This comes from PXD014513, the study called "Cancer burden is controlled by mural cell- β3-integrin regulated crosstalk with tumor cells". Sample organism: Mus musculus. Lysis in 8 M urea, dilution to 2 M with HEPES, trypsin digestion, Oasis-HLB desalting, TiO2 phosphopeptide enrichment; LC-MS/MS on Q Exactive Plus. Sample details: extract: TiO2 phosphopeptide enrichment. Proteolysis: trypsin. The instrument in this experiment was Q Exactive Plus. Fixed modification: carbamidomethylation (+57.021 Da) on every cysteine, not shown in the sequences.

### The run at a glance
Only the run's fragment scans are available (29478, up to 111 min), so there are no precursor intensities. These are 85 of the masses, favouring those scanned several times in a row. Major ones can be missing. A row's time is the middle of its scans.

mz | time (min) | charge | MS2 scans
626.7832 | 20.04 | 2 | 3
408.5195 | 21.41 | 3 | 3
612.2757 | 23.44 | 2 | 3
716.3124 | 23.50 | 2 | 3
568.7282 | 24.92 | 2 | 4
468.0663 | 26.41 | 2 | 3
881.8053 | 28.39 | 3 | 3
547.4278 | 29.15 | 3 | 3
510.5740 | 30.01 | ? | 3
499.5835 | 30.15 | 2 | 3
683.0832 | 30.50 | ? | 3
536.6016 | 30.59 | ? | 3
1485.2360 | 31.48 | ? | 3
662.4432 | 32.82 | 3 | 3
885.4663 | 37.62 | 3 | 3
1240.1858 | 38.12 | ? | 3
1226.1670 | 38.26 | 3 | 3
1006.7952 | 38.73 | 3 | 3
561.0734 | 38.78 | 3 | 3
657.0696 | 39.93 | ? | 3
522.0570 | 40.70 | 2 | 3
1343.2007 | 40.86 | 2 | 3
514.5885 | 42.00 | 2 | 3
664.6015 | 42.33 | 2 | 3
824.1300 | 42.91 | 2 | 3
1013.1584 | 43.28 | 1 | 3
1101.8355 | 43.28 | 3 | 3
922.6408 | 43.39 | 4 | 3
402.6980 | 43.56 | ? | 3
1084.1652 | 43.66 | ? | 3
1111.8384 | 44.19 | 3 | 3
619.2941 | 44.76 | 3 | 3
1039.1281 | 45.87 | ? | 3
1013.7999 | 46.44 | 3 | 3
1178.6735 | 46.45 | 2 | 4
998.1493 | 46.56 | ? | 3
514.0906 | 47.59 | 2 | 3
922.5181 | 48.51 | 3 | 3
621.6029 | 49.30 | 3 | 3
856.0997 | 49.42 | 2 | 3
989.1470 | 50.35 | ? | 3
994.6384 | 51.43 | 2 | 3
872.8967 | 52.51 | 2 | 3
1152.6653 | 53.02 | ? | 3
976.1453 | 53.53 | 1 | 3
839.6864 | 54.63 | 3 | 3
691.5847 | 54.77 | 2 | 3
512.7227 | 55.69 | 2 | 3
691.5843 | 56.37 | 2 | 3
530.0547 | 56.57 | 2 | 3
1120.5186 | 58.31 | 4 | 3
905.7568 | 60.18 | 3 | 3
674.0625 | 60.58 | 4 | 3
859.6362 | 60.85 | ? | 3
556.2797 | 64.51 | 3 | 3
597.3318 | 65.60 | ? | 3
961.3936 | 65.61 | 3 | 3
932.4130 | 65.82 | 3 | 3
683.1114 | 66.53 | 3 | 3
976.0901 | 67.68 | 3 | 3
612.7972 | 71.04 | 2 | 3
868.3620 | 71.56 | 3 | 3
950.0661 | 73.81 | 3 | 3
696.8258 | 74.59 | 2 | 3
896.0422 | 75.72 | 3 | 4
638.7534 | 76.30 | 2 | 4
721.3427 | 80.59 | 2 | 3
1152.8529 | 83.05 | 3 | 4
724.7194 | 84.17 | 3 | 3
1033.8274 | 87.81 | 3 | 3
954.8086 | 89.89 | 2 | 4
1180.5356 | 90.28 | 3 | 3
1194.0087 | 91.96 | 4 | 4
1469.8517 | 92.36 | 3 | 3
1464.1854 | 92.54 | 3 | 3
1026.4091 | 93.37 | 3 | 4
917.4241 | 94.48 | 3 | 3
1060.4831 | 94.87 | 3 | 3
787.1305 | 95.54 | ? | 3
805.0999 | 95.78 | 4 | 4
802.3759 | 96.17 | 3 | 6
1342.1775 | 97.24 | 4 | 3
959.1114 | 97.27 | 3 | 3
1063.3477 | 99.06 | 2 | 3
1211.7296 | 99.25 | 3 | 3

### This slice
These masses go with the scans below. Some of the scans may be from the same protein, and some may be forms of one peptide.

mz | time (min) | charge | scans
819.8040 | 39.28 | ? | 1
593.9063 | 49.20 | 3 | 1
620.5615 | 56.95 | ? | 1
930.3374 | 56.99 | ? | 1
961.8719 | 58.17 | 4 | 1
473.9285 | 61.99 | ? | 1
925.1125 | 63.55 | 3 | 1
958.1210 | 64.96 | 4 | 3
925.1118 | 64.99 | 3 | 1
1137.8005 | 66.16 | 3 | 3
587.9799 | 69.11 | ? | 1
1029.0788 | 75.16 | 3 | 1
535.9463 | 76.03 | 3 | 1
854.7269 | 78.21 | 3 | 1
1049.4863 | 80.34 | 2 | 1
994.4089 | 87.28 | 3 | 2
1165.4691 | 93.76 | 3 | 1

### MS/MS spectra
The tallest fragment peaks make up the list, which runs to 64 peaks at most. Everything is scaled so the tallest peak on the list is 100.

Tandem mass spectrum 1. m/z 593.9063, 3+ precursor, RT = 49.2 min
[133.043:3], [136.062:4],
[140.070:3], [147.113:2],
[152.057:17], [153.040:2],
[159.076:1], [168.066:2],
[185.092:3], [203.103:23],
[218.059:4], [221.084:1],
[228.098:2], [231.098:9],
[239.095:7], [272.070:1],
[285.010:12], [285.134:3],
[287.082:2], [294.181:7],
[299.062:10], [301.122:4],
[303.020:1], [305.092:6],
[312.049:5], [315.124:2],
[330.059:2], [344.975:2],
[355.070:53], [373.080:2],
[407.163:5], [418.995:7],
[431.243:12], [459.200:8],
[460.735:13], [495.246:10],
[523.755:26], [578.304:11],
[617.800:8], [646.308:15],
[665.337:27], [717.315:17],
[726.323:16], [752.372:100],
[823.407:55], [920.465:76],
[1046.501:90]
Proposed peptides:
1. TECGSTGS[+79.9663]PASSFHFK	0.99
Protein: Eukaryotic elongation factor 2 kinase (Eef2k, O08796)
Peak assignments: y1 (147.11) | y2 (294.18) | y3 (431.24) | y4 (578.30) | y5 (665.34) | y6 (752.37) | y7 (823.41) | y8 (920.47) | y8++ (460.74) | b2 (231.10) | y9-H3PO4++ (495.25) | y10-H3PO4 (1046.50) | y10-H3PO4++ (523.76) | y12-H3PO4++ (617.80) | y13-H3PO4++ (646.31) | y14-H3PO4++ (726.32) | a2 (203.10) | internal-TG (159.08) | internal-CG (218.06) | internal-FH (285.13) | internal-CGS-H2O (287.08) | internal-CGS (305.09) | internal-SSFH (459.20) | imm. C(cam) (133.04)

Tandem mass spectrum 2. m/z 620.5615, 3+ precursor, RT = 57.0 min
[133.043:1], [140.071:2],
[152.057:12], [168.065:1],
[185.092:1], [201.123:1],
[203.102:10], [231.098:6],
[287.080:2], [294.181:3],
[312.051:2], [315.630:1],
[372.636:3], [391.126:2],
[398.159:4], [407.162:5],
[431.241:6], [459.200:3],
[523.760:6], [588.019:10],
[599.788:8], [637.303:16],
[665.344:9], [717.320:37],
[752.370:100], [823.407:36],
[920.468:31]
Against scan 1, this peptide measures about 79.97 Da heavier. Shared peaks include that scan's b2, y2, y3, y5, y6, y7 and y8.
Proposed peptides:
1. TECGS[+79.9663]TGS[+79.9663]PASSFHFK	0.70
2. TECGST[+79.9663]GS[+79.9663]PASSFHFK	0.25
Protein: Eukaryotic elongation factor 2 kinase (Eef2k, O08796)
Peak assignments (first sequence): y2 (294.18) | y3 (431.24) | y5 (665.34) | y6 (752.37) | y7 (823.41) | y8 (920.47) | b2 (231.10) | b3 (391.13) | y10-H3PO4++ (523.76) | a2 (203.10) | internal-SSFH (459.20) | imm. C(cam) (133.04)

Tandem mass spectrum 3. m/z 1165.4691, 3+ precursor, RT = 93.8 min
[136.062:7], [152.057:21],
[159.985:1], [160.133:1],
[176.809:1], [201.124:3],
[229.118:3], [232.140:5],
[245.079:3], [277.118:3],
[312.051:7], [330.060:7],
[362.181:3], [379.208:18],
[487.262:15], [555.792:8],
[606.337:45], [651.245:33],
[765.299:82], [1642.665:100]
Proposed peptides:
1. RPDGEEEDEEDIDLFEDIDS[+79.9663]DESEGGLFGR	0.35
2. RPDGEEEDEEDIDLFEDIDSDES[+79.9663]EGGLFGR	0.25
3. something unlisted	0.40
Protein: U3 small nucleolar ribonucleoprotein protein MPP10 (Mphosph10, Q810V0), if the peptide is right
Peak assignments (first sequence): y2 (232.14) | y3 (379.21) | y6 (606.34) | b11++ (651.25) | b13++ (765.30) | b14 (1642.67) | y3-NH3 (362.18) | internal-DI-CO (201.12) | internal-DI (229.12) | internal-ED (245.08) | internal-FE (277.12)

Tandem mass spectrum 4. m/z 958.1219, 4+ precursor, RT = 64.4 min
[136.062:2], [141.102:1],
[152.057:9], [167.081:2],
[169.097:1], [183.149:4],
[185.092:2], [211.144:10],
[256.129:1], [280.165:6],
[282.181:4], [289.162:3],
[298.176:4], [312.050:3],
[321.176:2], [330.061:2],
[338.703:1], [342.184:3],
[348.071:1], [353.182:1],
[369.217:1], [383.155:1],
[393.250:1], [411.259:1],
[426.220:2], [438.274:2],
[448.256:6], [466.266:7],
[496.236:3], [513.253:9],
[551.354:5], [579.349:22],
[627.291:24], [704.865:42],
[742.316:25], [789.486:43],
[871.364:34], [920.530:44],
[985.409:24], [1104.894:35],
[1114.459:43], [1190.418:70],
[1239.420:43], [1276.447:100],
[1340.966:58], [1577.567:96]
Proposed peptides:
1. LPAPSLPLMMEGNGN[+0.9840]GHEHCS[+79.9663]DCENEEDNSHNR with an M+1 precursor	0.70
2. LPAPSLPLMMEGN[+0.9840]GNGHEHCS[+79.9663]DCENEEDNSHNR with an M+1 precursor	0.10
3. LPAPSLPLMMEGNGNGHEHCS[+79.9663]DCEN[+0.9840]EEDNSHNR with an M+1 precursor	0.10
Protein: Glycylpeptide N-tetradecanoyltransferase 1 (Nmt1, O70310)
Peak assignments (first sequence): y2 (289.16) | y3 (426.22) | y4 (513.25) | y5 (627.29) | y6 (742.32) | y7 (871.36) | y9 (1114.46) | b2 (211.14) | b3 (282.18) | b5 (466.27) | b6 (579.35) | b8 (789.49) | b9 (920.53) | y20-H3PO4++ (1190.42) | b5-H2O (448.26) | a2 (183.15) | a5 (438.27) | a6 (551.35) | internal-PA-CO (141.10) | internal-PS-H2O (167.08) | internal-PA (169.10) | internal-PS (185.09) | internal-APS (256.13) | internal-PSL-H2O (280.17) | internal-PSL (298.18) | internal-PLM (342.18) | internal-PAPS (353.18) | internal-SLPL (411.26)

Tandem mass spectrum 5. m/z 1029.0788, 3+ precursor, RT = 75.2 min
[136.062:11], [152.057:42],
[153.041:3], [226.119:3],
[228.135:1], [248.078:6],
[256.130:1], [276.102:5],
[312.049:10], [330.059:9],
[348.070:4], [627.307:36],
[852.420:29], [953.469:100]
Proposed peptides: unidentified

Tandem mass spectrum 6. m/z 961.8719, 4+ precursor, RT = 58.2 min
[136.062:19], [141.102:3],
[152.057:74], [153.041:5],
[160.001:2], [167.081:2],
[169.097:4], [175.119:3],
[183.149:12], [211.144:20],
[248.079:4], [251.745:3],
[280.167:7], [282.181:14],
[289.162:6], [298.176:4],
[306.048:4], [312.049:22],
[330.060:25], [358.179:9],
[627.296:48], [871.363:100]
Proposed peptides:
1. LPAPS[+79.9663]LPLM[+15.9949]MEGNGN[+0.9840]GHEHCSDCENEEDNSHNR	0.25
2. LPAPS[+79.9663]LPLM[+15.9949]MEGN[+0.9840]GNGHEHCSDCENEEDNSHNR	0.25
3. something unlisted	0.50
Protein: Glycylpeptide N-tetradecanoyltransferase 1 (Nmt1, O70310), if the peptide is right
Peak assignments (first sequence): y1 (175.12) | y2 (289.16) | y5 (627.30) | y7 (871.36) | b2 (211.14) | b3 (282.18) | a2 (183.15) | internal-PA-CO (141.10) | internal-PA (169.10) | internal-PLM[+15.9949] (358.18)

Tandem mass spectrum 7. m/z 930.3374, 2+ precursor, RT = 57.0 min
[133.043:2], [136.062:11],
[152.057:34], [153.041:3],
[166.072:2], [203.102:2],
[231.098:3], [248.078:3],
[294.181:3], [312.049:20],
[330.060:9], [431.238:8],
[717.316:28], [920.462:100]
Against scan 1, the neutral mass is about 79.96 Da heavier. The peaks in common include that scan's b2, y2, y3 and y8.
Proposed peptides:
1. TECGS[+79.9663]TGS[+79.9663]PASSFHFK	0.55
2. TECGST[+79.9663]GS[+79.9663]PASSFHFK	0.25
3. something unlisted	0.20
Protein: Eukaryotic elongation factor 2 kinase (Eef2k, O08796), if the peptide is right
Peak assignments (first sequence): y2 (294.18) | y3 (431.24) | y8 (920.46) | b2 (231.10) | a2 (203.10) | imm. C(cam) (133.04)

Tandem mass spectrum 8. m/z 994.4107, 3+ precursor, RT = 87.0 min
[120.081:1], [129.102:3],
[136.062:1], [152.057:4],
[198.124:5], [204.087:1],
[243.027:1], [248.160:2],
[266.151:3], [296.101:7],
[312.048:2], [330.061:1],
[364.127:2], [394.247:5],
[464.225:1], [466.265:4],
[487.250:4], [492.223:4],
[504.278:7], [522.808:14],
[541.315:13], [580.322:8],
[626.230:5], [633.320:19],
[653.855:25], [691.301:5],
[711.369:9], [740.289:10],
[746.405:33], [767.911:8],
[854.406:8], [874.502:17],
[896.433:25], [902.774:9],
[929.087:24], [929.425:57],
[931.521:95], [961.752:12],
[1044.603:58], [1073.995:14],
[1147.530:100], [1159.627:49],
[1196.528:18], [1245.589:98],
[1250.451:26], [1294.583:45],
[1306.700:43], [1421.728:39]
Proposed peptides:
1. KS[+79.9663]PVFS[+79.9663]DEDS[+79.9663]DLDFDIGKLEQQTK	0.99
Protein: U3 small nucleolar ribonucleoprotein protein MPP10 (Mphosph10, Q810V0)
Peak assignments: y2 (248.16) | y4 (504.28) | y5 (633.32) | y6 (746.41) | y7 (874.50) | y8 (931.52) | y8++ (466.27) | y9 (1044.60) | y9++ (522.81) | y10 (1159.63) | y10++ (580.32) | y11 (1306.70) | y11++ (653.86) | y12 (1421.73) | y12++ (711.37) | y13++ (767.91) | b2 (296.10) | b4 (492.22) | y1-H2O (129.10) | y4-NH3 (487.25) | y22-H3PO4++ (1294.58) | b2-H3PO4 (198.12) | b4-H3PO4 (394.25) | b5-H3PO4 (541.32) | a4 (464.23) | prec-H3PO4+++ (961.75) | internal-S[+79.9663]PV (364.13) | imm. F (120.08)

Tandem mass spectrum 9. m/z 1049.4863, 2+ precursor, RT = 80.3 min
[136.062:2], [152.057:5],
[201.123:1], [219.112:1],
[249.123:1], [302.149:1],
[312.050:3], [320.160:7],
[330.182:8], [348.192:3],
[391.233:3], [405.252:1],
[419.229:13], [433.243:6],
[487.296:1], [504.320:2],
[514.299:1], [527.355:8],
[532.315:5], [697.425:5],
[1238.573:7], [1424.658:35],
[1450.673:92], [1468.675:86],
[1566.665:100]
Proposed peptides:
1. VTFALPDDEAEDTS[+79.9663]PLAVK	0.80
2. VTFALPDDEAEDT[+79.9663]SPLAVK	0.10
Protein: U3 small nucleolar ribonucleoprotein protein MPP10 (Mphosph10, Q810V0)
Peak assignments (first sequence): y5 (527.36) | y14 (1566.67) | b2 (201.12) | b3 (348.19) | b4 (419.23) | b5 (532.32) | y7-H3PO4 (697.43) | y14-H3PO4 (1468.68) | b3-H2O (330.18) | b5-H2O (514.30) | a4 (391.23) | a5 (504.32) | internal-FA (219.11) | internal-TF (249.12) | internal-TFA-H2O (302.15) | internal-TFA (320.16) | internal-TFAL (433.24)

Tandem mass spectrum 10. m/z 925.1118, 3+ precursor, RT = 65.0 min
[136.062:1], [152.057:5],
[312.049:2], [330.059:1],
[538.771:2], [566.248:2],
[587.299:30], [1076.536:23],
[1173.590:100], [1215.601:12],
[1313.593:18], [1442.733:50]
Proposed peptides:
1. S[+79.9663]PLLSASHSGNVTPTAPPYLQESSPR	0.35
2. SPLLS[+79.9663]ASHSGNVTPTAPPYLQESSPR	0.10
3. SPLLSAS[+79.9663]HSGNVTPTAPPYLQESSPR	0.05
4. SPLLSASHS[+79.9663]GNVTPTAPPYLQESSPR	0.05
5. something unlisted	0.45
Protein: Type 2 phosphatidylinositol 4,5-bisphosphate 4-phosphatase (Pip4p2, Q9CZX7), if the peptide is right
Peak assignments (first sequence): y9 (1076.54) | y9++ (538.77) | y10 (1173.59) | y10++ (587.30) | y13 (1442.73) | b11++ (566.25) | b13-H2O (1313.59)

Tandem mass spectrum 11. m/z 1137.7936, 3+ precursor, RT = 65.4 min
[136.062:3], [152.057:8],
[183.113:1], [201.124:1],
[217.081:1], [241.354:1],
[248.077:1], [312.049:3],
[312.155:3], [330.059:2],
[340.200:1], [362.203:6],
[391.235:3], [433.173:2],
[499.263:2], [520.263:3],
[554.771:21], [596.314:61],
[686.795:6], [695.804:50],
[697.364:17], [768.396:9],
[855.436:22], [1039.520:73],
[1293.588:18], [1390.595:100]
Proposed peptides:
1. LSENS[+79.9663]GDENMSDVTFDSLPSS[+79.9663]PSSATPHSQK	0.25
2. LSENSGDENMS[+79.9663]DVTFDSLPSS[+79.9663]PSSATPHSQK	0.25
3. LSENSGDENMSDVTFDS[+79.9663]LPSS[+79.9663]PSSATPHSQK	0.15
4. LSENSGDENMSDVT[+79.9663]FDSLPSS[+79.9663]PSSATPHSQK	0.10
5. something unlisted	0.25
Protein: Eukaryotic elongation factor 2 kinase (Eef2k, O08796), if the peptide is right
Peak assignments (first sequence): y3 (362.20) | y4 (499.26) | y5 (596.31) | y6 (697.36) | y7 (768.40) | y8 (855.44) | y10 (1039.52) | y10++ (520.26) | y13 (1390.60) | y13++ (695.80) | b2 (201.12) | y11-H3PO4++ (554.77) | y13-H2O++ (686.80) | b2-H2O (183.11) | b3-H2O (312.16) | internal-SE (217.08) | internal-MSDV (433.17)

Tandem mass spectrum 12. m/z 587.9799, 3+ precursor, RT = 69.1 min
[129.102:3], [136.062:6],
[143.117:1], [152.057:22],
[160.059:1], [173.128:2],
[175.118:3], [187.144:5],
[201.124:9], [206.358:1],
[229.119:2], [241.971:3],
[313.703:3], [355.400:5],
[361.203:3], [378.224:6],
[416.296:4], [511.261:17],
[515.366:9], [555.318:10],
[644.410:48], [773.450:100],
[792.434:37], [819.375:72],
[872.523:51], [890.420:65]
Proposed peptides:
1. DRLS[+79.9663]GPLAVEEVLKR	0.99
Protein: [F-actin]-monooxygenase MICAL3 (Mical3, Q8CJ19)
Peak assignments: y1 (175.12) | y3 (416.30) | y4 (515.37) | y5 (644.41) | y6 (773.45) | y7 (872.52) | b7 (819.38) | b8 (890.42) | y5-H2O++ (313.70) | y6-H2O++ (378.22) | b5-H3PO4 (511.26) | b7-H3PO4++ (361.20) | b8-H3PO4 (792.43) | prec-H3PO4+++ (555.32) | internal-VE-CO (201.12) | internal-VE (229.12)

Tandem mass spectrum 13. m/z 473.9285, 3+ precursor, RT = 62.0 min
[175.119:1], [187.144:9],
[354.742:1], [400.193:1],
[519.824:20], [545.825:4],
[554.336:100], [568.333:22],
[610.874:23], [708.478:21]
Proposed peptides:
1. TLS[+79.9663]SSRPPLLLR	0.85
2. something unlisted	0.15
Protein: Eukaryotic elongation factor 2 kinase (Eef2k, O08796)
Peak assignments: y1 (175.12) | y6 (708.48) | y6++ (354.74) | y9++ (519.82) | y10-H3PO4++ (554.34) | y11-H3PO4++ (610.87) | a2 (187.14)

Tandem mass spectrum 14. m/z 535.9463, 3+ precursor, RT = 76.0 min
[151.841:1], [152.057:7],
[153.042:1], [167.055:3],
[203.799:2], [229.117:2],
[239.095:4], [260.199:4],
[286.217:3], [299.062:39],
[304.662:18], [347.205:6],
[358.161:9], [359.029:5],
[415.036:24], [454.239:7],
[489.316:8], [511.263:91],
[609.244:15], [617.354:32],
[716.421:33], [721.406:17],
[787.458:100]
Compared with scan 12, this peptide measures about 156.10 Da lighter. Shifted by that mass: that scan's y3 to 260.20 (y2 here), y6 to 617.35 (y5 here), y7 to 716.42 (y6 here).
Proposed peptides:
1. DRLS[+79.9663]GPLAVEEVLK	0.99
Protein: [F-actin]-monooxygenase MICAL3 (Mical3, Q8CJ19)
Peak assignments: y2 (260.20) | y5 (617.35) | y6 (716.42) | y7 (787.46) | b5 (609.24) | b4-H3PO4 (454.24) | b5-H3PO4 (511.26) | b6-H3PO4++ (304.66) | b7-H3PO4 (721.41) | internal-VE (229.12) | internal-VEE (358.16)

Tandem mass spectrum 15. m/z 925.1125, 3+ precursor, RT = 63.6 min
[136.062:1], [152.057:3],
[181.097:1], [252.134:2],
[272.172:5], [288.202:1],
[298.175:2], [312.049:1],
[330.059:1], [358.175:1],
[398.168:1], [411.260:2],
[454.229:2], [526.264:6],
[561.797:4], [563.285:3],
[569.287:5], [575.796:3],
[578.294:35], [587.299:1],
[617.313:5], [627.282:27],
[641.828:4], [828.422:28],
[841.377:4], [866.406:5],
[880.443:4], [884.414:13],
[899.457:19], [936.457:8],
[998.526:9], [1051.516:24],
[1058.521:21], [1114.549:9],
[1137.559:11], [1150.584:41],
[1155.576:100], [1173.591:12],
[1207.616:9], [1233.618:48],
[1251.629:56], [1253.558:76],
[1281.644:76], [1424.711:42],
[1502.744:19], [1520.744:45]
Proposed peptides:
1. SPLLSASHSGNVTPTAPPYLQESS[+79.9663]PR	0.65
2. SPLLSASHSGNVTPTAPPYLQES[+79.9663]SPR	0.25
Protein: Type 2 phosphatidylinositol 4,5-bisphosphate 4-phosphatase (Pip4p2, Q9CZX7)
Peak assignments (first sequence): y2 (272.17) | y10 (1253.56) | y10++ (627.28) | b3 (298.18) | b4 (411.26) | b9 (880.44) | b11 (1051.52) | b11++ (526.26) | b12 (1150.58) | b12++ (575.80) | b13 (1251.63) | y9-H3PO4 (1058.52) | y10-H3PO4 (1155.58) | y10-H3PO4++ (578.29) | y13-H3PO4 (1424.71) | b13-H2O (1233.62) | b13-H2O++ (617.31) | b16-H2O (1502.74) | internal-PPY (358.18)

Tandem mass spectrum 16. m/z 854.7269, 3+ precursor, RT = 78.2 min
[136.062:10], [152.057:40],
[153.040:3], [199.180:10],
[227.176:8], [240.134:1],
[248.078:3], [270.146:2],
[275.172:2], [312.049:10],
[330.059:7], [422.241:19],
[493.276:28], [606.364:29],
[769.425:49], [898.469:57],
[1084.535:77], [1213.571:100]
Proposed peptides:
1. LLSTVDQES[+79.9663]PAQEDAEYLAFQK	0.70
2. LLS[+79.9663]TVDQESPAQEDAEYLAFQK	0.15
3. LLST[+79.9663]VDQESPAQEDAEYLAFQK	0.05
Protein: Zinc finger CCCH-type with G patch domain-containing protein (Zgpat, Q8VDM1)
Peak assignments (first sequence): y2 (275.17) | y3 (422.24) | y4 (493.28) | y5 (606.36) | y6 (769.43) | y7 (898.47) | y9 (1084.54) | y10 (1213.57) | b2 (227.18) | a2 (199.18)

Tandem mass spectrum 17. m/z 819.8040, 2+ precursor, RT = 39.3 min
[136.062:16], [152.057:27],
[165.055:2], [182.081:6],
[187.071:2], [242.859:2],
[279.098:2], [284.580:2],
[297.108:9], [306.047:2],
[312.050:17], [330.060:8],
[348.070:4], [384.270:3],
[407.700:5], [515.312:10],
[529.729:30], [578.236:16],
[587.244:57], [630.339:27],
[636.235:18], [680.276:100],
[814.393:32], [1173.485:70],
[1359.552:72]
Proposed peptides:
1. RKVMDS[+79.9663]DEDDADY	0.99
Protein: Programmed cell death protein 5 (Pdcd5, P56812)
Peak assignments: y1 (182.08) | y2 (297.11) | b3 (384.27) | b4 (515.31) | b5 (630.34) | b10++ (636.24) | y2-H2O (279.10) | b7-H3PO4 (814.39) | b7-H3PO4++ (407.70) | b9-H3PO4++ (529.73) | b10-H3PO4 (1173.49) | b10-H3PO4++ (587.24) | b12-H3PO4 (1359.55) | b12-H3PO4++ (680.28) | internal-DA (187.07)

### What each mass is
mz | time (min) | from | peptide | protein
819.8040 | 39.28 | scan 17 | RKVMDS[+79.9663]DEDDADY | Pdcd5
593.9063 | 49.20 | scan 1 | TECGSTGS[+79.9663]PASSFHFK | Eef2k
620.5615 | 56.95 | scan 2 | TECGS[+79.9663]TGS[+79.9663]PASSFHFK (site uncertain) | Eef2k
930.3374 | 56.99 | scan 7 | TECGS[+79.9663]TGS[+79.9663]PASSFHFK (uncertain) | Eef2k, if the peptide is right
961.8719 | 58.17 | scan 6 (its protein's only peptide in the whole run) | LPAPS[+79.9663]LPLM[+15.9949]MEGNGN[+0.9840]GHEHCSDCENEEDNSHNR (only a guess) | Nmt1, if the peptide is right (rests on one peptide)
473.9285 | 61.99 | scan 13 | TLS[+79.9663]SSRPPLLLR | Eef2k
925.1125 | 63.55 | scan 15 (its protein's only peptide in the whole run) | SPLLSASHSGNVTPTAPPYLQESS[+79.9663]PR (site uncertain) | Pip4p2 (rests on one peptide)
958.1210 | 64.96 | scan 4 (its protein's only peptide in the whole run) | LPAPSLPLMMEGNGN[+0.9840]GHEHCS[+79.9663]DCENEEDNSHNR with an M+1 precursor (uncertain) | Nmt1 (rests on one peptide)
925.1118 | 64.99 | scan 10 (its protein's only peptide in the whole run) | S[+79.9663]PLLSASHSGNVTPTAPPYLQESSPR (only a guess) | Pip4p2, if the peptide is right (rests on one peptide)
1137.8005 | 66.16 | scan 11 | LSENS[+79.9663]GDENMSDVTFDSLPSS[+79.9663]PSSATPHSQK (only a guess) | Eef2k, if the peptide is right
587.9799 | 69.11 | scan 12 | DRLS[+79.9663]GPLAVEEVLKR | Mical3
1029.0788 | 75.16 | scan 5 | not assigned | -
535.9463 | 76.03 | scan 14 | DRLS[+79.9663]GPLAVEEVLK | Mical3
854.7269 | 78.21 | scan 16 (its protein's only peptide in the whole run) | LLSTVDQES[+79.9663]PAQEDAEYLAFQK (site uncertain) | Zgpat (rests on one peptide)
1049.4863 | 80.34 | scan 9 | VTFALPDDEAEDTS[+79.9663]PLAVK (site uncertain) | Mphosph10
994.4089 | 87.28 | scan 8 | KS[+79.9663]PVFS[+79.9663]DEDS[+79.9663]DLDFDIGKLEQQTK | Mphosph10
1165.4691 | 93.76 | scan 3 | RPDGEEEDEEDIDLFEDIDS[+79.9663]DESEGGLFGR (only a guess) | Mphosph10, if the peptide is right

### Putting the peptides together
- Scans 1, 2 and 13: 2 peptides of Eukaryotic elongation factor 2 kinase (Eef2k, O08796). These scans cover residues 66-81 and 363-374 of its 724 residues. Scans 7 and 11 may belong here too.
- Scans 8 and 9: 2 peptides of U3 small nucleolar ribonucleoprotein protein MPP10 (Mphosph10, Q810V0). These scans cover residues 163-186 and 333-351 of its 681 residues. Scan 3 may belong here too.
- Scans 12 and 14: 2 peptides of [F-actin]-monooxygenase MICAL3 (Mical3, Q8CJ19). These scans cover residues 1304-1318 of its 1993 residues.